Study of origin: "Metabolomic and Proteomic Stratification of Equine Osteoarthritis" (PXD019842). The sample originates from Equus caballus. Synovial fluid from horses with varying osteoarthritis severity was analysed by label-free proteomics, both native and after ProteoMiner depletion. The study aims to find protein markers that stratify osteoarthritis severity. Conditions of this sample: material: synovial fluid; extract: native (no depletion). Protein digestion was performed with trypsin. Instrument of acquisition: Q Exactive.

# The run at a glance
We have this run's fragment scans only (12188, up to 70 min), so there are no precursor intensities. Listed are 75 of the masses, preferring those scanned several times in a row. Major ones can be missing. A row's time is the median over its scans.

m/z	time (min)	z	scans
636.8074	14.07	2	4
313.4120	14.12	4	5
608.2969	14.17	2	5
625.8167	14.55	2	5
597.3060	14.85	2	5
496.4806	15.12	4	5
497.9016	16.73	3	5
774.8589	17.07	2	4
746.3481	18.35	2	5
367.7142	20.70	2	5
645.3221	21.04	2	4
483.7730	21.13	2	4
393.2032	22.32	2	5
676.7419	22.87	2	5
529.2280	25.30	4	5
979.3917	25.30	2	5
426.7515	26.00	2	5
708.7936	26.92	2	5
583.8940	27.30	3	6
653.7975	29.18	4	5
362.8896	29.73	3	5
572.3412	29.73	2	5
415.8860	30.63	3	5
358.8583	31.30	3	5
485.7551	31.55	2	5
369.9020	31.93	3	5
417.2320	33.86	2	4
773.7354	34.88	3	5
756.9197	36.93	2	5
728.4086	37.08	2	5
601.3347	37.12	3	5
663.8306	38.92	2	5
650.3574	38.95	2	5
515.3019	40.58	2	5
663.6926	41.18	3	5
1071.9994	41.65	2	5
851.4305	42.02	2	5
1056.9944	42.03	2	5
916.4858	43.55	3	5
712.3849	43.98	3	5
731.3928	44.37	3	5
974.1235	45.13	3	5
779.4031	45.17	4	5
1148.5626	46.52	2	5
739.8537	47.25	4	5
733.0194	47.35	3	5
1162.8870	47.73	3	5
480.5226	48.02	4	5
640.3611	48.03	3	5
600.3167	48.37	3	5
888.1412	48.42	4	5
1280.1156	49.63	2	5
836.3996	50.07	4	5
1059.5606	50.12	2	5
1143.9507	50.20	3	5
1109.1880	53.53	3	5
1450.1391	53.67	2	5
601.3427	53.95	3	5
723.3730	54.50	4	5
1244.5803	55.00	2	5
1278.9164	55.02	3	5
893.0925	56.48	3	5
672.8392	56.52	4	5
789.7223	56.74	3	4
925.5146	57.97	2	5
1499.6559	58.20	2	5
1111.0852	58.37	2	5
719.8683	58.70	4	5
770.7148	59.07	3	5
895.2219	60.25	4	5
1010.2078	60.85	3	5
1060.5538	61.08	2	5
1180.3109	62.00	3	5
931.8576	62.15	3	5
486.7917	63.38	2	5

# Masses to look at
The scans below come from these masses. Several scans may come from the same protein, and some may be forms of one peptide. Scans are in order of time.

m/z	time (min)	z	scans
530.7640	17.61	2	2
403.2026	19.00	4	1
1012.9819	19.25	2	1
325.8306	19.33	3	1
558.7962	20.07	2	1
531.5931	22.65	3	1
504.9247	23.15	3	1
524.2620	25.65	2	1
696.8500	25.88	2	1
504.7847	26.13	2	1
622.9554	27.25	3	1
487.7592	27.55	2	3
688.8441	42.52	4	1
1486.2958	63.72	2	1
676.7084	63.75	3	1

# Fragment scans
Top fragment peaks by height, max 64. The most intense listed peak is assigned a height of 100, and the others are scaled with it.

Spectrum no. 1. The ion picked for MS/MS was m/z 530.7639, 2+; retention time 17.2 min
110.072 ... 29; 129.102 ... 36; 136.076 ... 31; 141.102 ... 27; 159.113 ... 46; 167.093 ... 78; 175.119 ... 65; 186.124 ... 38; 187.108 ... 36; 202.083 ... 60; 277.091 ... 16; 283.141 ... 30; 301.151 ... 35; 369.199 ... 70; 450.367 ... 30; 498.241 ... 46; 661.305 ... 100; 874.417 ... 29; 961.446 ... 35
Putative peptide: VSNVYEH[+57.0215]R
Posterior probability: 75%
Protein: Fetuin B (FETUB, F6RRV1), if the peptide is right
Marked peaks:
110.072 ... 29 = imm H; 129.102 ... 36 = ?; 136.076 ... 31 = imm Y; 141.102 ... 27 = ?; 159.113 ... 46 = a2; 167.093 ... 78 = ?; 175.119 ... 65 = y1; 186.124 ... 38 = ?; 187.108 ... 36 = b2; 202.083 ... 60 = internal SN; 277.091 ... 16 = ?; 283.141 ... 30 = b3-H2O; 301.151 ... 35 = b3; 369.199 ... 70 = y2; 450.367 ... 30 = ?; 498.241 ... 46 = y3; 661.305 ... 100 = y4; 874.417 ... 29 = y6; 961.446 ... 35 = y7

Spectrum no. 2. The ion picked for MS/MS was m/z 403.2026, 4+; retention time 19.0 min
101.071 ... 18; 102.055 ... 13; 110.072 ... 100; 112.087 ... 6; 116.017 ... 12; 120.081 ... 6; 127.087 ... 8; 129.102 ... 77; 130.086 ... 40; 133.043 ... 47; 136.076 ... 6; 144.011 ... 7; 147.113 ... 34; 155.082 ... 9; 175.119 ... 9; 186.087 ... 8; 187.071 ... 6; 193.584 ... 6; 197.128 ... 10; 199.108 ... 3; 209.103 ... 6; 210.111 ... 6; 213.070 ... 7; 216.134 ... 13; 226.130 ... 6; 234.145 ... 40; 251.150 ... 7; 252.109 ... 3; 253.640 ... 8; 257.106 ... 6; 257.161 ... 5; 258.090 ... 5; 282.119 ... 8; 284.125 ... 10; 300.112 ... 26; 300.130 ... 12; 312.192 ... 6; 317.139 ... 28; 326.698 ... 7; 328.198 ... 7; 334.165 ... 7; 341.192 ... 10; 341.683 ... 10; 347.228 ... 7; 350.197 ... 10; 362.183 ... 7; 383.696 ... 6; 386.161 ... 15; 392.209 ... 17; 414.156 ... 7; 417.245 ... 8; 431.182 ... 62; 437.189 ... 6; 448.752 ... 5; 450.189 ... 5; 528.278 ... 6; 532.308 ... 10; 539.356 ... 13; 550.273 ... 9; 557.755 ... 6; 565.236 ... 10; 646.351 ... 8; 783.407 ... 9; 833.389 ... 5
Putative peptide: C[+57.0215]RNPGELHNGQISK
Posterior probability: 99%
Protein: Complement component 4 binding protein alpha (C4BPA, A0A3Q2HVB6)
Marked peaks:
101.071 ... 18 = imm Q; 102.055 ... 13 = imm E; 110.072 ... 100 = imm H; 112.087 ... 6 = imm R-NH3; 116.017 ... 12 = ?; 120.081 ... 6 = ?; 127.087 ... 8 = internal PG-CO; 129.102 ... 77 = y1-H2O; 130.086 ... 40 = y1-NH3; 133.043 ... 47 = a1; 136.076 ... 6 = ?; 144.011 ... 7 = ?; 147.113 ... 34 = y1; 155.082 ... 9 = internal PG; 175.119 ... 9 = ?; 186.087 ... 8 = internal GQ; 187.071 ... 6 = internal GE; 193.584 ... 6 = ?; 197.128 ... 10 = ?; 199.108 ... 3 = ?; 209.103 ... 6 = ?; 210.111 ... 6 = ?; 213.070 ... 7 = ?; 216.134 ... 13 = y2-H2O; 226.130 ... 6 = ?; 234.145 ... 40 = y2; 251.150 ... 7 = internal LH; 252.109 ... 3 = internal HN; 253.640 ... 8 = ?; 257.106 ... 6 = ?; 257.161 ... 5 = ?; 258.090 ... 5 = ?; 282.119 ... 8 = ?; 284.125 ... 10 = b5-H2O^2; 300.112 ... 26 = b2-NH3; 300.130 ... 12 = internal NGQ; 312.192 ... 6 = ?; 317.139 ... 28 = b2; 326.698 ... 7 = ?; 328.198 ... 7 = ?; 334.165 ... 7 = ?; 341.192 ... 10 = ?; 341.683 ... 10 = ?; 347.228 ... 7 = y3; 350.197 ... 10 = ?; 362.183 ... 7 = ?; 383.696 ... 6 = y7-NH3^2; 386.161 ... 15 = ?; 392.209 ... 17 = y7^2; 414.156 ... 7 = b3-NH3; 417.245 ... 8 = ?; 431.182 ... 62 = b3; 437.189 ... 6 = internal HNGQ; 448.752 ... 5 = y8^2; 450.189 ... 5 = ?; 528.278 ... 6 = ?; 532.308 ... 10 = y5; 539.356 ... 13 = ?; 550.273 ... 9 = ?; 557.755 ... 6 = ?; 565.236 ... 10 = ?; 646.351 ... 8 = y6; 783.407 ... 9 = y7; 833.389 ... 5 = ?

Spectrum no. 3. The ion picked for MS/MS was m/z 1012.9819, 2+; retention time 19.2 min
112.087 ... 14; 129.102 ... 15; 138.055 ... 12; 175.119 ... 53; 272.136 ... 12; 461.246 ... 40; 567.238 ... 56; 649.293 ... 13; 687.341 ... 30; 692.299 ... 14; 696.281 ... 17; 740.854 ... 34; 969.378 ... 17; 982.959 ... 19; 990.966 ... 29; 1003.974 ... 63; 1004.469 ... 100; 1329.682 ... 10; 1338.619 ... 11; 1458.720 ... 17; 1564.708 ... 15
Putative peptide: KATEDEGSEQKIPEATNR + a sodium ion in place of a proton (+21.982 Da) (site open)
Posterior probability: 40%
Protein: Antithrombin-III (SERPINC1, A0A9L0S3J2), if the peptide is right
Marked peaks:
112.087 ... 14 = imm R-NH3; 129.102 ... 15 = ?; 138.055 ... 12 = ?; 175.119 ... 53 = y1; 272.136 ... 12 = y2-NH3; 461.246 ... 40 = y4; 567.238 ... 56 = b5; 649.293 ... 13 = ?; 687.341 ... 30 = y6; 692.299 ... 14 = ?; 696.281 ... 17 = b6; 740.854 ... 34 = ?; 969.378 ... 17 = b9; 982.959 ... 19 = ?; 990.966 ... 29 = ?; 1003.974 ... 63 = precursor-H2O^2; 1004.469 ... 100 = precursor-NH3^2; 1329.682 ... 10 = y12; 1338.619 ... 11 = b12; 1458.720 ... 17 = y13; 1564.708 ... 15 = b14

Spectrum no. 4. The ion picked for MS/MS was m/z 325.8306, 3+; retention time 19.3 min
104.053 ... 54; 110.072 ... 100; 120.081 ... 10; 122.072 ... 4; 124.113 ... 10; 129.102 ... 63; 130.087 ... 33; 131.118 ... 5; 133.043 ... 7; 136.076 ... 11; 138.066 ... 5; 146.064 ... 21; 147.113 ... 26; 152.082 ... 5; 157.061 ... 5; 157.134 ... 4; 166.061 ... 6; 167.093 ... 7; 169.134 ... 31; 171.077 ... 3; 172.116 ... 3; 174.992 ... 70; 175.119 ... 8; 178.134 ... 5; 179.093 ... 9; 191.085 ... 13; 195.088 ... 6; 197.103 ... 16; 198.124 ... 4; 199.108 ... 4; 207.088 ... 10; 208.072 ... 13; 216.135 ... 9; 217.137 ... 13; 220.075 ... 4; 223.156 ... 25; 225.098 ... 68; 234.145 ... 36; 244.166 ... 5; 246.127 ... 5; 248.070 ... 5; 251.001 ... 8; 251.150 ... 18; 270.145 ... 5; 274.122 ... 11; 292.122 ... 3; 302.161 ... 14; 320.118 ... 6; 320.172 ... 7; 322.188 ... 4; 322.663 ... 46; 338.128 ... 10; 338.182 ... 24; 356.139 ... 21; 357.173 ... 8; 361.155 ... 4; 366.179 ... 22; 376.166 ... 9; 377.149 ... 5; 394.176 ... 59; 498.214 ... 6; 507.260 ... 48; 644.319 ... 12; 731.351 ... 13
Putative peptide: IMSHIC[+57.0215]SK
Posterior probability: 99%
Protein: Afamin (AFM, F7B3I5)
Marked peaks:
104.053 ... 54 = imm M; 110.072 ... 100 = imm H; 120.081 ... 10 = ?; 122.072 ... 4 = ?; 124.113 ... 10 = ?; 129.102 ... 63 = y1-H2O; 130.087 ... 33 = y1-NH3; 131.118 ... 5 = ?; 133.043 ... 7 = imm C(cam); 136.076 ... 11 = ?; 138.066 ... 5 = ?; 146.064 ... 21 = ?; 147.113 ... 26 = y1; 152.082 ... 5 = ?; 157.061 ... 5 = ?; 157.134 ... 4 = ?; 166.061 ... 6 = ?; 167.093 ... 7 = ?; 169.134 ... 31 = ?; 171.077 ... 3 = ?; 172.116 ... 3 = ?; 174.992 ... 70 = ?; 175.119 ... 8 = ?; 178.134 ... 5 = ?; 179.093 ... 9 = ?; 191.085 ... 13 = ?; 195.088 ... 6 = ?; 197.103 ... 16 = internal SH-CO; 198.124 ... 4 = ?; 199.108 ... 4 = ?; 207.088 ... 10 = internal SH-H2O; 208.072 ... 13 = ?; 216.135 ... 9 = y2-H2O; 217.137 ... 13 = a2; 220.075 ... 4 = internal C[+57.0215]S-CO; 223.156 ... 25 = internal HI-CO; 225.098 ... 68 = internal SH; 234.145 ... 36 = y2; 244.166 ... 5 = ?; 246.127 ... 5 = internal IC[+57.0215]-CO; 248.070 ... 5 = internal C[+57.0215]S; 251.001 ... 8 = ?; 251.150 ... 18 = internal HI; 270.145 ... 5 = ?; 274.122 ... 11 = internal IC[+57.0215]; 292.122 ... 3 = ?; 302.161 ... 14 = ?; 320.118 ... 6 = ?; 320.172 ... 7 = internal SHI-H2O; 322.188 ... 4 = ?; 322.663 ... 46 = y5^2; 338.128 ... 10 = internal MSH-H2O; 338.182 ... 24 = internal SHI; 356.139 ... 21 = internal MSH; 357.173 ... 8 = y6-H2O^2; 361.155 ... 4 = internal IC[+57.0215]S; 366.179 ... 22 = y6^2; 376.166 ... 9 = y3-H2O; 377.149 ... 5 = y3-NH3; 394.176 ... 59 = y3; 498.214 ... 6 = internal SHIC[+57.0215]; 507.260 ... 48 = y4; 644.319 ... 12 = y5; 731.351 ... 13 = y6

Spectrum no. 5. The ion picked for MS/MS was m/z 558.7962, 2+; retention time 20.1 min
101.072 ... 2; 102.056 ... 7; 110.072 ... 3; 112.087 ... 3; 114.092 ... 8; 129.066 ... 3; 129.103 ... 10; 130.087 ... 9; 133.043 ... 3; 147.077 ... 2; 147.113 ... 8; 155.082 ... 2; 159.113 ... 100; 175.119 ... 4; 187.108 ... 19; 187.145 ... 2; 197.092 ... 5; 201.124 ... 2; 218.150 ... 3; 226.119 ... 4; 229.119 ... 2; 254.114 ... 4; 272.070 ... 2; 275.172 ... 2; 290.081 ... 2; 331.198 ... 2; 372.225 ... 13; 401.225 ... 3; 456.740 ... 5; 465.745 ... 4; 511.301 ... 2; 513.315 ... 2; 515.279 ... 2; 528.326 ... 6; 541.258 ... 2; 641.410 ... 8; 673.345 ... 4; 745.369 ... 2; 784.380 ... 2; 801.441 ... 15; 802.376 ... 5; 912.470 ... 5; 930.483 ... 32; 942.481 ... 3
Putative peptide: SVEC[+57.0215]LRPGAK
Posterior probability: 99%
Protein: Complement factor I (CFI, A0A9L0RE17)
Marked peaks:
101.072 ... 2 = internal GA-CO; 102.056 ... 7 = imm E; 110.072 ... 3 = ?; 112.087 ... 3 = imm R-NH3; 114.092 ... 8 = ?; 129.066 ... 3 = internal GA; 129.103 ... 10 = y1-H2O; 130.087 ... 9 = y1-NH3; 133.043 ... 3 = imm C(cam); 147.077 ... 2 = ?; 147.113 ... 8 = y1; 155.082 ... 2 = internal PG; 159.113 ... 100 = a2; 175.119 ... 4 = ?; 187.108 ... 19 = b2; 187.145 ... 2 = ?; 197.092 ... 5 = ?; 201.124 ... 2 = y2-NH3; 218.150 ... 3 = y2; 226.119 ... 4 = internal PGA; 229.119 ... 2 = internal VE; 254.114 ... 4 = ?; 272.070 ... 2 = internal EC[+57.0215]-H2O; 275.172 ... 2 = y3; 290.081 ... 2 = internal EC[+57.0215]; 331.198 ... 2 = ?; 372.225 ... 13 = y4; 401.225 ... 3 = y7^2; 456.740 ... 5 = y8-H2O^2; 465.745 ... 4 = y8^2; 511.301 ... 2 = y5-NH3; 513.315 ... 2 = ?; 515.279 ... 2 = y9^2; 528.326 ... 6 = y5; 541.258 ... 2 = ?; 641.410 ... 8 = y6; 673.345 ... 4 = ?; 745.369 ... 2 = b6; 784.380 ... 2 = ?; 801.441 ... 15 = y7; 802.376 ... 5 = ?; 912.470 ... 5 = y8-H2O; 930.483 ... 32 = y8; 942.481 ... 3 = ?

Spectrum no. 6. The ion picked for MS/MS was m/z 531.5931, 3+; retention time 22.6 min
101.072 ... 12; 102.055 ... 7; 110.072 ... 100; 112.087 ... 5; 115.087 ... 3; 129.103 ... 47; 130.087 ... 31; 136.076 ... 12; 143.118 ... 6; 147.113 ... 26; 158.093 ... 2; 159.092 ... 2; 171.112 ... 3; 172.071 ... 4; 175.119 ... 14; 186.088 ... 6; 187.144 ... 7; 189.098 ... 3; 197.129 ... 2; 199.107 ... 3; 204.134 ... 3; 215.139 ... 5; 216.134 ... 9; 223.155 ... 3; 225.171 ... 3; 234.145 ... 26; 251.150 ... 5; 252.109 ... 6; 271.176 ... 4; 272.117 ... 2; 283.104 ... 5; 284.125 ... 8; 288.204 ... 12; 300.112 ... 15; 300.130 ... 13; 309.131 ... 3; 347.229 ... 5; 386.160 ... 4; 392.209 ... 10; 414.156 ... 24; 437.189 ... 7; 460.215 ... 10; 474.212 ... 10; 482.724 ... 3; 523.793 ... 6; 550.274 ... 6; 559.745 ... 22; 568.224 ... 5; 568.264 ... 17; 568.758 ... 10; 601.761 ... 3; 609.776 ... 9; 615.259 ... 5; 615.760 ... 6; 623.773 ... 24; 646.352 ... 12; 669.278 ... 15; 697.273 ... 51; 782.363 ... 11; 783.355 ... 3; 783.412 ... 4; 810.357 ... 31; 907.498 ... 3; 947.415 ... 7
Against scan 2, the neutral mass is about 17.02 Da lighter. Shared peaks include scan 2's y1, y2, y3, y6, y7 and y7^2. Moved by the same mass: that scan's b2 to 300.11, b3 to 414.16.
Putative peptide: C[+39.9949]RNPGELHNGQISK
Posterior probability: 75%
Protein: Complement component 4 binding protein alpha (C4BPA, A0A3Q2HVB6), if the peptide is right
Marked peaks:
101.072 ... 12 = imm Q; 102.055 ... 7 = imm E; 110.072 ... 100 = imm H; 112.087 ... 5 = imm R-NH3; 115.087 ... 3 = ?; 129.103 ... 47 = y1-H2O; 130.087 ... 31 = y1-NH3; 136.076 ... 12 = ?; 143.118 ... 6 = ?; 147.113 ... 26 = y1; 158.093 ... 2 = internal GQ-CO; 159.092 ... 2 = ?; 171.112 ... 3 = ?; 172.071 ... 4 = internal NG; 175.119 ... 14 = ?; 186.088 ... 6 = internal GQ; 187.144 ... 7 = ?; 189.098 ... 3 = ?; 197.129 ... 2 = ?; 199.107 ... 3 = ?; 204.134 ... 3 = ?; 215.139 ... 5 = ?; 216.134 ... 9 = y2-H2O; 223.155 ... 3 = internal LH-CO; 225.171 ... 3 = ?; 234.145 ... 26 = y2; 251.150 ... 5 = internal LH; 252.109 ... 6 = internal HN; 271.176 ... 4 = ?; 272.117 ... 2 = a2; 283.104 ... 5 = ?; 284.125 ... 8 = internal PGE; 288.204 ... 12 = ?; 300.112 ... 15 = b2; 300.130 ... 13 = internal NGQ; 309.131 ... 3 = internal HNG; 347.229 ... 5 = y3; 386.160 ... 4 = a3; 392.209 ... 10 = y7^2; 414.156 ... 24 = b3; 437.189 ... 7 = internal HNGQ; 460.215 ... 10 = ?; 474.212 ... 10 = b8^2; 482.724 ... 3 = ?; 523.793 ... 6 = ?; 550.274 ... 6 = ?; 559.745 ... 22 = b10^2; 568.224 ... 5 = ?; 568.264 ... 17 = ?; 568.758 ... 10 = ?; 601.761 ... 3 = ?; 609.776 ... 9 = ?; 615.259 ... 5 = b11-NH3^2; 615.760 ... 6 = b11-NH3^2+i; 623.773 ... 24 = b11^2; 646.352 ... 12 = y6; 669.278 ... 15 = a6; 697.273 ... 51 = b6; 782.363 ... 11 = a7; 783.355 ... 3 = ?; 783.412 ... 4 = y7; 810.357 ... 31 = b7; 907.498 ... 3 = ?; 947.415 ... 7 = b8

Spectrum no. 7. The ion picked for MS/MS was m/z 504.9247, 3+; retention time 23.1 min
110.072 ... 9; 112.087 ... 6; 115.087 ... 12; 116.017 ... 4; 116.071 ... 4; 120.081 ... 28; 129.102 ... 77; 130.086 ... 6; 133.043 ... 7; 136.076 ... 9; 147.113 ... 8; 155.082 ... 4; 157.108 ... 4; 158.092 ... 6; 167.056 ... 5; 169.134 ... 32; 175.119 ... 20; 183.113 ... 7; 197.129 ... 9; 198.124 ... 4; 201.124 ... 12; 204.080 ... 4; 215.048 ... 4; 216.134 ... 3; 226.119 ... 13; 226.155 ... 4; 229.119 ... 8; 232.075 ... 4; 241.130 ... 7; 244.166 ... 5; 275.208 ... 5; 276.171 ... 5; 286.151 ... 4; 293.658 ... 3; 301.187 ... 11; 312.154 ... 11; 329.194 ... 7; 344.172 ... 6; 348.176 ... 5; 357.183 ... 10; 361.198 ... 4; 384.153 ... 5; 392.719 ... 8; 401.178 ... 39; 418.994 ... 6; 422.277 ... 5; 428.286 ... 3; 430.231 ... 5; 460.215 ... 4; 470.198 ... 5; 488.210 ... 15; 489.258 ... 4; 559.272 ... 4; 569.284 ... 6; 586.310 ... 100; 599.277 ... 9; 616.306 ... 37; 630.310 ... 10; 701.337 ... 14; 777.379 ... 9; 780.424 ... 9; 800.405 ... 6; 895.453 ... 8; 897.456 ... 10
Putative peptide: REDSKPVDPQWR
Posterior probability: 99%
Protein: Serpin family D member 1 (SERPIND1, F7BM31)
Marked peaks:
110.072 ... 9 = ?; 112.087 ... 6 = imm R-NH3; 115.087 ... 12 = ?; 116.017 ... 4 = ?; 116.071 ... 4 = ?; 120.081 ... 28 = ?; 129.102 ... 77 = ?; 130.086 ... 6 = ?; 133.043 ... 7 = ?; 136.076 ... 9 = ?; 147.113 ... 8 = ?; 155.082 ... 4 = ?; 157.108 ... 4 = y1-H2O; 158.092 ... 6 = y1-NH3; 167.056 ... 5 = ?; 169.134 ... 32 = internal PV-CO; 175.119 ... 20 = y1; 183.113 ... 7 = ?; 197.129 ... 9 = internal PV; 198.124 ... 4 = internal PQ-CO; 201.124 ... 12 = ?; 204.080 ... 4 = ?; 215.048 ... 4 = ?; 216.134 ... 3 = internal SK; 226.119 ... 13 = internal PQ; 226.155 ... 4 = internal KP; 229.119 ... 8 = ?; 232.075 ... 4 = ?; 241.130 ... 7 = ?; 244.166 ... 5 = ?; 275.208 ... 5 = ?; 276.171 ... 5 = ?; 286.151 ... 4 = b2; 293.658 ... 3 = y4^2; 301.187 ... 11 = ?; 312.154 ... 11 = internal PVD; 329.194 ... 7 = ?; 344.172 ... 6 = y2-NH3; 348.176 ... 5 = b6-H2O^2; 357.183 ... 10 = b6^2; 361.198 ... 4 = y2; 384.153 ... 5 = b3-NH3; 392.719 ... 8 = ?; 401.178 ... 39 = b3; 418.994 ... 6 = ?; 422.277 ... 5 = ?; 428.286 ... 3 = ?; 430.231 ... 5 = ?; 460.215 ... 4 = a4; 470.198 ... 5 = b4-H2O; 488.210 ... 15 = b4; 489.258 ... 4 = y3; 559.272 ... 4 = ?; 569.284 ... 6 = y4-NH3; 586.310 ... 100 = y4; 599.277 ... 9 = b5-NH3; 616.306 ... 37 = b5; 630.310 ... 10 = ?; 701.337 ... 14 = y5; 777.379 ... 9 = ?; 780.424 ... 9 = ?; 800.405 ... 6 = y6; 895.453 ... 8 = ?; 897.456 ... 10 = y7

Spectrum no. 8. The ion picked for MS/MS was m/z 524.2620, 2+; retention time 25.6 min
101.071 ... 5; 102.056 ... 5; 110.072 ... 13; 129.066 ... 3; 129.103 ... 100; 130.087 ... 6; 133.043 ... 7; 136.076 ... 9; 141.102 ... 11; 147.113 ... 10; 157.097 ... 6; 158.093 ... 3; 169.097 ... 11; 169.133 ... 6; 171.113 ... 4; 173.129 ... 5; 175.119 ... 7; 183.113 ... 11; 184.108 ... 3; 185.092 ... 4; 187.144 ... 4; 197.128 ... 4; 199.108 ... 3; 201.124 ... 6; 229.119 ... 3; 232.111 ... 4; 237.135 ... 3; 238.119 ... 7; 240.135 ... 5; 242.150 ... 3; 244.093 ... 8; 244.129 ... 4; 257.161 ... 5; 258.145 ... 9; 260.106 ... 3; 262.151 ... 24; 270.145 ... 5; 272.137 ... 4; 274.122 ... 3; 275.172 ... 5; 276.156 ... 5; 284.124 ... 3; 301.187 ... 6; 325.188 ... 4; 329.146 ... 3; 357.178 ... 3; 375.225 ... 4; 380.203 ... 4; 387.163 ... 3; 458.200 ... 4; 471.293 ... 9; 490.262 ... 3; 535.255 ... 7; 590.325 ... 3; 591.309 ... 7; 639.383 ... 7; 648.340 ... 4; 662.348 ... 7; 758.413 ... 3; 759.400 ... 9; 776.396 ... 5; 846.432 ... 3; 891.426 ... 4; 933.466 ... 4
Putative peptide: [+57.0215]-VDGALC[+57.0215]VEK
Posterior probability: 90%
Protein: Hemopexin (HPX, F6X1I8)
Marked peaks:
101.071 ... 5 = ?; 102.056 ... 5 = imm E; 110.072 ... 13 = ?; 129.066 ... 3 = ?; 129.103 ... 100 = a1; 130.087 ... 6 = y1-NH3; 133.043 ... 7 = imm C(cam); 136.076 ... 9 = ?; 141.102 ... 11 = ?; 147.113 ... 10 = y1; 157.097 ... 6 = b1; 158.093 ... 3 = ?; 169.097 ... 11 = ?; 169.133 ... 6 = ?; 171.113 ... 4 = ?; 173.129 ... 5 = ?; 175.119 ... 7 = ?; 183.113 ... 11 = ?; 184.108 ... 3 = ?; 185.092 ... 4 = ?; 187.144 ... 4 = ?; 197.128 ... 4 = ?; 199.108 ... 3 = ?; 201.124 ... 6 = ?; 229.119 ... 3 = ?; 232.111 ... 4 = ?; 237.135 ... 3 = ?; 238.119 ... 7 = ?; 240.135 ... 5 = ?; 242.150 ... 3 = internal GAL; 244.093 ... 8 = internal DGA; 244.129 ... 4 = a2; 257.161 ... 5 = ?; 258.145 ... 9 = y2-H2O; 260.106 ... 3 = ?; 262.151 ... 24 = ?; 270.145 ... 5 = ?; 272.137 ... 4 = ?; 274.122 ... 3 = ?; 275.172 ... 5 = ?; 276.156 ... 5 = y2; 284.124 ... 3 = ?; 301.187 ... 6 = ?; 325.188 ... 4 = ?; 329.146 ... 3 = b3; 357.178 ... 3 = internal DGAL; 375.225 ... 4 = y3; 380.203 ... 4 = ?; 387.163 ... 3 = ?; 458.200 ... 4 = ?; 471.293 ... 9 = ?; 490.262 ... 3 = ?; 535.255 ... 7 = y4; 590.325 ... 3 = ?; 591.309 ... 7 = ?; 639.383 ... 7 = ?; 648.340 ... 4 = y5; 662.348 ... 7 = ?; 758.413 ... 3 = ?; 759.400 ... 9 = ?; 776.396 ... 5 = y7; 846.432 ... 3 = ?; 891.426 ... 4 = y8; 933.466 ... 4 = ?

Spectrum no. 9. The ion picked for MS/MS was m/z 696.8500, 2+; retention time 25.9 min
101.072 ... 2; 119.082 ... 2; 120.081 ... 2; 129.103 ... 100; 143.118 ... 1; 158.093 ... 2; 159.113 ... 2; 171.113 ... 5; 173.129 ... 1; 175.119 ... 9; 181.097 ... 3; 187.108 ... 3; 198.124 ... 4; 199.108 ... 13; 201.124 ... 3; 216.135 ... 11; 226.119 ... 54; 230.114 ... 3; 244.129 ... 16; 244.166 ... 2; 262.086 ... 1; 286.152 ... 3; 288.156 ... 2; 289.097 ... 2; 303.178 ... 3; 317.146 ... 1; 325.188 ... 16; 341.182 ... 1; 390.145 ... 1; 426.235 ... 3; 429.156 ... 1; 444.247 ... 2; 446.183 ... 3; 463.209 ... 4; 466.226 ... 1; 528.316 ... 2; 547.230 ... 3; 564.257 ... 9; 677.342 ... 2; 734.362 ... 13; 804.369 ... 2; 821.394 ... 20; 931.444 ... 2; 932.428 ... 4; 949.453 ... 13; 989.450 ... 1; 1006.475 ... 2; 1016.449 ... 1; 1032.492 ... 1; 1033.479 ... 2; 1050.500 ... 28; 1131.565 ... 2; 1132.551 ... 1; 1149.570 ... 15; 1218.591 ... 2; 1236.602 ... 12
Putative peptide: [+57.0215]-VSVTQSGLTC[+57.0215]QR
Posterior probability: 85%
Protein: Plasminogen (PLG, A0A9L0SQ87)
Marked peaks:
101.072 ... 2 = imm Q; 119.082 ... 2 = ?; 120.081 ... 2 = ?; 129.103 ... 100 = a1; 143.118 ... 1 = internal GL-CO; 158.093 ... 2 = y1-NH3; 159.113 ... 2 = internal SV-CO; 171.113 ... 5 = internal GL; 173.129 ... 1 = internal VT-CO; 175.119 ... 9 = y1; 181.097 ... 3 = ?; 187.108 ... 3 = internal SV; 198.124 ... 4 = ?; 199.108 ... 13 = ?; 201.124 ... 3 = internal VT; 216.135 ... 11 = a2; 226.119 ... 54 = b2-H2O; 230.114 ... 3 = internal TQ; 244.129 ... 16 = b2; 244.166 ... 2 = ?; 262.086 ... 1 = internal TC[+57.0215]; 286.152 ... 3 = y2-NH3; 288.156 ... 2 = internal SVT; 289.097 ... 2 = internal C[+57.0215]Q; 303.178 ... 3 = y2; 317.146 ... 1 = internal TQS; 325.188 ... 16 = b3-H2O; 341.182 ... 1 = ?; 390.145 ... 1 = internal TC[+57.0215]Q; 426.235 ... 3 = b4-H2O; 429.156 ... 1 = ?; 444.247 ... 2 = b4; 446.183 ... 3 = y3-NH3; 463.209 ... 4 = y3; 466.226 ... 1 = y8-H2O^2; 528.316 ... 2 = ?; 547.230 ... 3 = y4-NH3; 564.257 ... 9 = y4; 677.342 ... 2 = y5; 734.362 ... 13 = y6; 804.369 ... 2 = y7-NH3; 821.394 ... 20 = y7; 931.444 ... 2 = y8-H2O; 932.428 ... 4 = y8-NH3; 949.453 ... 13 = y8; 989.450 ... 1 = ?; 1006.475 ... 2 = ?; 1016.449 ... 1 = ?; 1032.492 ... 1 = y9-H2O; 1033.479 ... 2 = y9-NH3; 1050.500 ... 28 = y9; 1131.565 ... 2 = y10-H2O; 1132.551 ... 1 = y10-NH3; 1149.570 ... 15 = y10; 1218.591 ... 2 = ?; 1236.602 ... 12 = y11

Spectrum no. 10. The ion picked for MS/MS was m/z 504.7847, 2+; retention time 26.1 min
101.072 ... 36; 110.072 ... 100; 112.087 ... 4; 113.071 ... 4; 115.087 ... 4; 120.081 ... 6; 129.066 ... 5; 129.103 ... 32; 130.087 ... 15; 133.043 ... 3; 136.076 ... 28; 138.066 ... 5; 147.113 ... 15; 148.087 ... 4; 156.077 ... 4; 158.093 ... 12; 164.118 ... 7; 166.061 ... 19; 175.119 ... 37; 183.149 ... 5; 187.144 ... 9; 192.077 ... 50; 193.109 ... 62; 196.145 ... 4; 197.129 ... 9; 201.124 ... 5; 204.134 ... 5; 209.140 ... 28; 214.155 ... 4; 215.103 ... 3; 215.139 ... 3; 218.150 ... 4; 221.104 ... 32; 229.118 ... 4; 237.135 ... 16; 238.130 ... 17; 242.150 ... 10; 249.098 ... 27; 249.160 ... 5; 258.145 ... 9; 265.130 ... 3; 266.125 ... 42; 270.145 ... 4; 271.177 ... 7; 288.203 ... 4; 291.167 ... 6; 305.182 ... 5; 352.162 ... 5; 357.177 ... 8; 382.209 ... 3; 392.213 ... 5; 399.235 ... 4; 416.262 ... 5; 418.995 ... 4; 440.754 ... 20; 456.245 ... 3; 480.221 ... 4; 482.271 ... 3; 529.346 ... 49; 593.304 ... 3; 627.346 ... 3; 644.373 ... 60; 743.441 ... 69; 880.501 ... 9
Putative peptide: [+57.0215]-AHVDIQLR
Posterior probability: 85%
Protein: Thiol proteinase inhibitor (KNG1, A0A5F5PUE2)
Marked peaks:
101.072 ... 36 = a1; 110.072 ... 100 = imm H; 112.087 ... 4 = imm R-NH3; 113.071 ... 4 = ?; 115.087 ... 4 = ?; 120.081 ... 6 = ?; 129.066 ... 5 = b1; 129.103 ... 32 = ?; 130.087 ... 15 = ?; 133.043 ... 3 = ?; 136.076 ... 28 = ?; 138.066 ... 5 = ?; 147.113 ... 15 = ?; 148.087 ... 4 = ?; 156.077 ... 4 = ?; 158.093 ... 12 = y1-NH3; 164.118 ... 7 = ?; 166.061 ... 19 = ?; 175.119 ... 37 = y1; 183.149 ... 5 = ?; 187.144 ... 9 = ?; 192.077 ... 50 = ?; 193.109 ... 62 = ?; 196.145 ... 4 = ?; 197.129 ... 9 = ?; 201.124 ... 5 = internal DI-CO; 204.134 ... 5 = ?; 209.140 ... 28 = internal HV-CO; 214.155 ... 4 = internal IQ-CO; 215.103 ... 3 = internal VD; 215.139 ... 3 = ?; 218.150 ... 4 = ?; 221.104 ... 32 = ?; 229.118 ... 4 = internal DI; 237.135 ... 16 = internal HV; 238.130 ... 17 = a2; 242.150 ... 10 = internal IQ; 249.098 ... 27 = ?; 249.160 ... 5 = ?; 258.145 ... 9 = ?; 265.130 ... 3 = ?; 266.125 ... 42 = b2; 270.145 ... 4 = ?; 271.177 ... 7 = y2-NH3; 288.203 ... 4 = y2; 291.167 ... 6 = ?; 305.182 ... 5 = ?; 352.162 ... 5 = internal HVD; 357.177 ... 8 = internal DIQ; 382.209 ... 3 = ?; 392.213 ... 5 = ?; 399.235 ... 4 = y3-NH3; 416.262 ... 5 = y3; 418.995 ... 4 = ?; 440.754 ... 20 = y7^2; 456.245 ... 3 = internal VDIQ; 480.221 ... 4 = b4; 482.271 ... 3 = ?; 529.346 ... 49 = y4; 593.304 ... 3 = b5; 627.346 ... 3 = y5-NH3; 644.373 ... 60 = y5; 743.441 ... 69 = y6; 880.501 ... 9 = y7

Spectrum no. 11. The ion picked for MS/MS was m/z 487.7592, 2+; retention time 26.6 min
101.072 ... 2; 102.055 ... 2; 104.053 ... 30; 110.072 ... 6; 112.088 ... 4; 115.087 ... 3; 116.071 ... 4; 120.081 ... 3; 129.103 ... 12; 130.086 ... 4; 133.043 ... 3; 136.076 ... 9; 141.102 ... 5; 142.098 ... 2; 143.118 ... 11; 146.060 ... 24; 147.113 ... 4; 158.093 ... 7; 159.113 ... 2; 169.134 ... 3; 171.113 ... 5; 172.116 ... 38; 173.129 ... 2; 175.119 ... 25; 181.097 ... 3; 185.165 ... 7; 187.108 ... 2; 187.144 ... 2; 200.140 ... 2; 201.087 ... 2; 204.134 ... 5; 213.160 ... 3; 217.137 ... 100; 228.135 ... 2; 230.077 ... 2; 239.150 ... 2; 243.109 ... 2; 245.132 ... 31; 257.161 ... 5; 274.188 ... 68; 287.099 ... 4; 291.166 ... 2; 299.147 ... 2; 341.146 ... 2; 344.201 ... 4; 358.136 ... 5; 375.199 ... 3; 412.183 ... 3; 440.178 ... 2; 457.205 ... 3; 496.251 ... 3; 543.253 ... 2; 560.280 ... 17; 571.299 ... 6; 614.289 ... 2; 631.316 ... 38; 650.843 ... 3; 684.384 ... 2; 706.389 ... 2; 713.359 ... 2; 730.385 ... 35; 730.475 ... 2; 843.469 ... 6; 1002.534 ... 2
Putative peptide: MIVNAGVN[+0.9840]R
Posterior probability: 45%
Alternatives: MIVANGVN[+0.9840]R, probability 35%; MIVN[+0.9840]AGVNR, probability 10%; MIVNAGN[+0.9840]VR, probability 5%
Protein: Cytidine and dCMP deaminase domain-containing protein 1 (CDADC1, A0A9L0TKU2), if the peptide is right
Marked peaks, assuming the first:
101.072 ... 2 = ?; 102.055 ... 2 = ?; 104.053 ... 30 = imm M; 110.072 ... 6 = ?; 112.088 ... 4 = imm R-NH3; 115.087 ... 3 = ?; 116.071 ... 4 = ?; 120.081 ... 3 = ?; 129.103 ... 12 = ?; 130.086 ... 4 = ?; 133.043 ... 3 = ?; 136.076 ... 9 = ?; 141.102 ... 5 = ?; 142.098 ... 2 = ?; 143.118 ... 11 = ?; 146.060 ... 24 = ?; 147.113 ... 4 = ?; 158.093 ... 7 = y1-NH3; 159.113 ... 2 = ?; 169.134 ... 3 = ?; 171.113 ... 5 = ?; 172.116 ... 38 = ?; 173.129 ... 2 = ?; 175.119 ... 25 = y1; 181.097 ... 3 = ?; 185.165 ... 7 = internal IV-CO; 187.108 ... 2 = ?; 187.144 ... 2 = ?; 200.140 ... 2 = ?; 201.087 ... 2 = ?; 204.134 ... 5 = ?; 213.160 ... 3 = internal IV; 217.137 ... 100 = a2; 228.135 ... 2 = internal AGV; 230.077 ... 2 = ?; 239.150 ... 2 = ?; 243.109 ... 2 = internal NAG; 245.132 ... 31 = b2; 257.161 ... 5 = ?; 274.188 ... 68 = ?; 287.099 ... 4 = ?; 291.166 ... 2 = ?; 299.147 ... 2 = ?; 341.146 ... 2 = ?; 344.201 ... 4 = b3; 358.136 ... 5 = ?; 375.199 ... 3 = ?; 412.183 ... 3 = ?; 440.178 ... 2 = ?; 457.205 ... 3 = ?; 496.251 ... 3 = ?; 543.253 ... 2 = ?; 560.280 ... 17 = ?; 571.299 ... 6 = ?; 614.289 ... 2 = y6-NH3; 631.316 ... 38 = y6; 650.843 ... 3 = ?; 684.384 ... 2 = ?; 706.389 ... 2 = ?; 713.359 ... 2 = y7-NH3; 730.385 ... 35 = y7; 730.475 ... 2 = ?; 843.469 ... 6 = y8; 1002.534 ... 2 = ?

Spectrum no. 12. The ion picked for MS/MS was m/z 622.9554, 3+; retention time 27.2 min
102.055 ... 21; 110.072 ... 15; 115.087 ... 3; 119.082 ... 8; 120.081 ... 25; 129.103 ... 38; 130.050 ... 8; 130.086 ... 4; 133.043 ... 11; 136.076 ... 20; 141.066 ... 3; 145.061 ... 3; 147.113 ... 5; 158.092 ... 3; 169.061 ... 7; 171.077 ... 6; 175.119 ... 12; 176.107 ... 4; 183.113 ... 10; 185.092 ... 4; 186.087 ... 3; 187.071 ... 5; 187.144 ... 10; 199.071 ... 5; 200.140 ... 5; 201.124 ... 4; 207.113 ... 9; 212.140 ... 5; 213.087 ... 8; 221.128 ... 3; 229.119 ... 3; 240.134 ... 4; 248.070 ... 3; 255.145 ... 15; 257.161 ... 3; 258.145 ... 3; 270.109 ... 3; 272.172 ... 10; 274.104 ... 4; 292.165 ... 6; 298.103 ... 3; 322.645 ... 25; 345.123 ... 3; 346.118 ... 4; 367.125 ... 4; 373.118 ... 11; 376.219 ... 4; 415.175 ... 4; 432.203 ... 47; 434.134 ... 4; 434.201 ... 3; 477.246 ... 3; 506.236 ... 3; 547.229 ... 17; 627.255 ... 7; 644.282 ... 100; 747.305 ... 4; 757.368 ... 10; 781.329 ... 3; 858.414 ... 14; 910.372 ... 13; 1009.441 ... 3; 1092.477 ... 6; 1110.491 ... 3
Putative peptide: YKGQC[+57.0215]SGEVTLPDC[+57.0215]PR
Posterior probability: 98%
Protein: Afamin (AFM, F7B3I5)
Marked peaks:
102.055 ... 21 = imm E; 110.072 ... 15 = ?; 115.087 ... 3 = ?; 119.082 ... 8 = ?; 120.081 ... 25 = ?; 129.103 ... 38 = ?; 130.050 ... 8 = ?; 130.086 ... 4 = ?; 133.043 ... 11 = imm C(cam); 136.076 ... 20 = imm Y; 141.066 ... 3 = ?; 145.061 ... 3 = internal SG; 147.113 ... 5 = ?; 158.092 ... 3 = y1-NH3; 169.061 ... 7 = internal GE-H2O; 171.077 ... 6 = ?; 175.119 ... 12 = y1; 176.107 ... 4 = ?; 183.113 ... 10 = internal VT-H2O; 185.092 ... 4 = internal PD-CO; 186.087 ... 3 = internal GQ; 187.071 ... 5 = internal GE; 187.144 ... 10 = ?; 199.071 ... 5 = ?; 200.140 ... 5 = ?; 201.124 ... 4 = internal VT; 207.113 ... 9 = ?; 212.140 ... 5 = ?; 213.087 ... 8 = internal PD; 221.128 ... 3 = ?; 229.119 ... 3 = internal EV; 240.134 ... 4 = ?; 248.070 ... 3 = internal C[+57.0215]S; 255.145 ... 15 = y2-NH3; 257.161 ... 3 = ?; 258.145 ... 3 = ?; 270.109 ... 3 = ?; 272.172 ... 10 = y2; 274.104 ... 4 = internal SGE; 292.165 ... 6 = b2; 298.103 ... 3 = ?; 322.645 ... 25 = y5^2; 345.123 ... 3 = ?; 346.118 ... 4 = internal GQC[+57.0215]; 367.125 ... 4 = ?; 373.118 ... 11 = internal PDC[+57.0215]; 376.219 ... 4 = ?; 415.175 ... 4 = y3-NH3; 432.203 ... 47 = y3; 434.134 ... 4 = internal C[+57.0215]SGE; 434.201 ... 3 = ?; 477.246 ... 3 = b4; 506.236 ... 3 = ?; 547.229 ... 17 = y4; 627.255 ... 7 = y5-NH3; 644.282 ... 100 = y5; 747.305 ... 4 = ?; 757.368 ... 10 = y6; 781.329 ... 3 = b7; 858.414 ... 14 = y7; 910.372 ... 13 = b8; 1009.441 ... 3 = b9; 1092.477 ... 6 = b10-H2O; 1110.491 ... 3 = b10

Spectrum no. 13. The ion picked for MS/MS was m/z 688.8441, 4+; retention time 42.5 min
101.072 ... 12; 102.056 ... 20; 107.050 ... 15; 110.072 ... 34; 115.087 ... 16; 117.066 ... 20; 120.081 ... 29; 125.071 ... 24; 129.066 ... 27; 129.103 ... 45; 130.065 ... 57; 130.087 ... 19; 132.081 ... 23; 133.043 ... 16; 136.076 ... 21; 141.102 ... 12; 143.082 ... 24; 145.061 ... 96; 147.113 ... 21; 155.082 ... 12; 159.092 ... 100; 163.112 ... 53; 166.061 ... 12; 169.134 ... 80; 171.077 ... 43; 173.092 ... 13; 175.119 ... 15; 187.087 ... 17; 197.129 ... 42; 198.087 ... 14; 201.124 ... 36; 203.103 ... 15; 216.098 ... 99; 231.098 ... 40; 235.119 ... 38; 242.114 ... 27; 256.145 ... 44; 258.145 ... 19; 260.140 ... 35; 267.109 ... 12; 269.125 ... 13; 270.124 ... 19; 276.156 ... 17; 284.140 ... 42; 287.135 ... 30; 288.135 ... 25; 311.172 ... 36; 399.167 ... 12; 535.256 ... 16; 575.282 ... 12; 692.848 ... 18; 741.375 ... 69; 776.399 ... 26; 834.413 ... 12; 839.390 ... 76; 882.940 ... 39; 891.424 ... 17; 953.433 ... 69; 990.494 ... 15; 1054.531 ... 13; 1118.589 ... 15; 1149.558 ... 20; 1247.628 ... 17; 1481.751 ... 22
Compared with scan 8, this peptide measures about 1704.84 Da heavier. Recurring here: that scan's y1, y2, y4, y7 and y8.
Putative peptide: SGAAATWTELPWPHEKVDGALC[+57.0215]VEK
Posterior probability: 99%
Protein: Hemopexin (HPX, F6X1I8)
Marked peaks:
101.072 ... 12 = ?; 102.056 ... 20 = imm E; 107.050 ... 15 = ?; 110.072 ... 34 = imm H; 115.087 ... 16 = ?; 117.066 ... 20 = a2; 120.081 ... 29 = ?; 125.071 ... 24 = ?; 129.066 ... 27 = ?; 129.103 ... 45 = y1-H2O; 130.065 ... 57 = ?; 130.087 ... 19 = y1-NH3; 132.081 ... 23 = ?; 133.043 ... 16 = imm C(cam); 136.076 ... 21 = ?; 141.102 ... 12 = ?; 143.082 ... 24 = ?; 145.061 ... 96 = b2; 147.113 ... 21 = y1; 155.082 ... 12 = ?; 159.092 ... 100 = imm W; 163.112 ... 53 = ?; 166.061 ... 12 = ?; 169.134 ... 80 = ?; 171.077 ... 43 = ?; 173.092 ... 13 = ?; 175.119 ... 15 = ?; 187.087 ... 17 = ?; 197.129 ... 42 = ?; 198.087 ... 14 = b3-H2O; 201.124 ... 36 = ?; 203.103 ... 15 = ?; 216.098 ... 99 = b3; 231.098 ... 40 = ?; 235.119 ... 38 = ?; 242.114 ... 27 = ?; 256.145 ... 44 = ?; 258.145 ... 19 = y2-H2O; 260.140 ... 35 = ?; 267.109 ... 12 = ?; 269.125 ... 13 = b4-H2O; 270.124 ... 19 = ?; 276.156 ... 17 = y2; 284.140 ... 42 = ?; 287.135 ... 30 = b4; 288.135 ... 25 = ?; 311.172 ... 36 = ?; 399.167 ... 12 = ?; 535.256 ... 16 = y4; 575.282 ... 12 = ?; 692.848 ... 18 = y12^2; 741.375 ... 69 = y13^2; 776.399 ... 26 = y7; 834.413 ... 12 = y14^2; 839.390 ... 76 = ?; 882.940 ... 39 = y15^2; 891.424 ... 17 = y8; 953.433 ... 69 = ?; 990.494 ... 15 = y9; 1054.531 ... 13 = y18^2; 1118.589 ... 15 = y10; 1149.558 ... 20 = ?; 1247.628 ... 17 = y11; 1481.751 ... 22 = y13

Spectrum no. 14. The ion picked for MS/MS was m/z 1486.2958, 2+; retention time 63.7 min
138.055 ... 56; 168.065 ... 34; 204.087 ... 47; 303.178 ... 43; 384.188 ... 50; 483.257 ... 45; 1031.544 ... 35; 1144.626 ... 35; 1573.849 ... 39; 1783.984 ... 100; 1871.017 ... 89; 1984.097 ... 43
Putative peptide: SSMSPTANVLLSPLSVATALSALSLGAEQR
Posterior probability: 60%
Protein: Serpin family F member 1 (SERPINF1, A0A9L0TIY3), if the peptide is right
Marked peaks:
138.055 ... 56 = ?; 168.065 ... 34 = ?; 204.087 ... 47 = ?; 303.178 ... 43 = y2; 384.188 ... 50 = internal PTAN; 483.257 ... 45 = internal PTANV; 1031.544 ... 35 = y10; 1144.626 ... 35 = y11; 1573.849 ... 39 = y16; 1783.984 ... 100 = y18; 1871.017 ... 89 = y19; 1984.097 ... 43 = y20

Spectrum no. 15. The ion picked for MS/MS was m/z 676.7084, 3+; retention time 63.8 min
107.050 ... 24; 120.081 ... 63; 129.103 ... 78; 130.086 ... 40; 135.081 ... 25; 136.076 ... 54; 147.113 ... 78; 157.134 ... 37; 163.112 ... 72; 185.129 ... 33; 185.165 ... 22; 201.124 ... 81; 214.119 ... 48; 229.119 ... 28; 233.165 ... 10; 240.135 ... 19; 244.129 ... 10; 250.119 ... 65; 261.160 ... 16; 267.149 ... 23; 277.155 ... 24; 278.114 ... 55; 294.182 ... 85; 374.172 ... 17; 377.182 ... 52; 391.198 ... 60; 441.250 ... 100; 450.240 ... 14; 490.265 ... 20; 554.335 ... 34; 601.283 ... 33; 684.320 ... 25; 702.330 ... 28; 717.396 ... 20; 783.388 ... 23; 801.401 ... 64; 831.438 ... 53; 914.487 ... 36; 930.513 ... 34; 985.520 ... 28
Putative peptide: DLEKDTVLALVNYIFFK
Posterior probability: 99%
Protein: a variant or close relative of Serpin family A member 1 (SERPINA1, F7CYP1)
Marked peaks:
107.050 ... 24 = ?; 120.081 ... 63 = imm F; 129.103 ... 78 = y1-H2O; 130.086 ... 40 = y1-NH3; 135.081 ... 25 = ?; 136.076 ... 54 = imm Y; 147.113 ... 78 = y1; 157.134 ... 37 = internal LA-CO; 163.112 ... 72 = ?; 185.129 ... 33 = internal LA; 185.165 ... 22 = ?; 201.124 ... 81 = a2; 214.119 ... 48 = internal VN; 229.119 ... 28 = b2; 233.165 ... 10 = internal IF-CO; 240.135 ... 19 = ?; 244.129 ... 10 = internal KD; 250.119 ... 65 = internal NY-CO; 261.160 ... 16 = internal IF; 267.149 ... 23 = ?; 277.155 ... 24 = y2-NH3; 278.114 ... 55 = internal NY; 294.182 ... 85 = y2; 374.172 ... 17 = ?; 377.182 ... 52 = internal VNY; 391.198 ... 60 = internal NYI; 441.250 ... 100 = y3; 450.240 ... 14 = ?; 490.265 ... 20 = internal LVNY; 554.335 ... 34 = y4; 601.283 ... 33 = b5; 684.320 ... 25 = b6-H2O; 702.330 ... 28 = b6; 717.396 ... 20 = y5; 783.388 ... 23 = b7-H2O; 801.401 ... 64 = b7; 831.438 ... 53 = y6; 914.487 ... 36 = b8; 930.513 ... 34 = y7; 985.520 ... 28 = b9

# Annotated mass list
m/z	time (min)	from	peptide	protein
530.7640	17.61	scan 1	VSNVYEH[+57.0215]R (uncertain)	FETUB, if the peptide is right
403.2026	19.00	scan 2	C[+57.0215]RNPGELHNGQISK	C4BPA
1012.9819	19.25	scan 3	KATEDEGSEQKIPEATNR plus a sodium ion in place of a proton (+21.982 Da), site not determined (only a guess)	SERPINC1, if the peptide is right
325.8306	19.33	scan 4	IMSHIC[+57.0215]SK	AFM
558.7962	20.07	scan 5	SVEC[+57.0215]LRPGAK	CFI
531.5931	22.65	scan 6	C[+39.9949]RNPGELHNGQISK (uncertain)	C4BPA, if the peptide is right
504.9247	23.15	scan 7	REDSKPVDPQWR	SERPIND1
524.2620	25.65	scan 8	[+57.0215]-VDGALC[+57.0215]VEK	HPX
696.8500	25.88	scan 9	[+57.0215]-VSVTQSGLTC[+57.0215]QR	PLG
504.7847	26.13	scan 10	[+57.0215]-AHVDIQLR	KNG1
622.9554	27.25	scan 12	YKGQC[+57.0215]SGEVTLPDC[+57.0215]PR	AFM
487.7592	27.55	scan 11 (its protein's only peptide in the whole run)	MIVNAGVN[+0.9840]R (only a guess)	CDADC1, if the peptide is right (rests on one peptide)
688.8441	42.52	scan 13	SGAAATWTELPWPHEKVDGALC[+57.0215]VEK	HPX
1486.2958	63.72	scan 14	SSMSPTANVLLSPLSVATALSALSLGAEQR (uncertain)	SERPINF1, if the peptide is right
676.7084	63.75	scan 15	DLEKDTVLALVNYIFFK	a variant or close relative of SERPINA1

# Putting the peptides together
- Scans 4 and 12: 2 peptides of Afamin (AFM, F7B3I5). These scans cover residues 73-88 and 284-291 of its 604 residues.
- Scans 8 and 13: 2 peptides of Hemopexin (HPX, F6X1I8). These scans cover residues 387-411 of its 462 residues.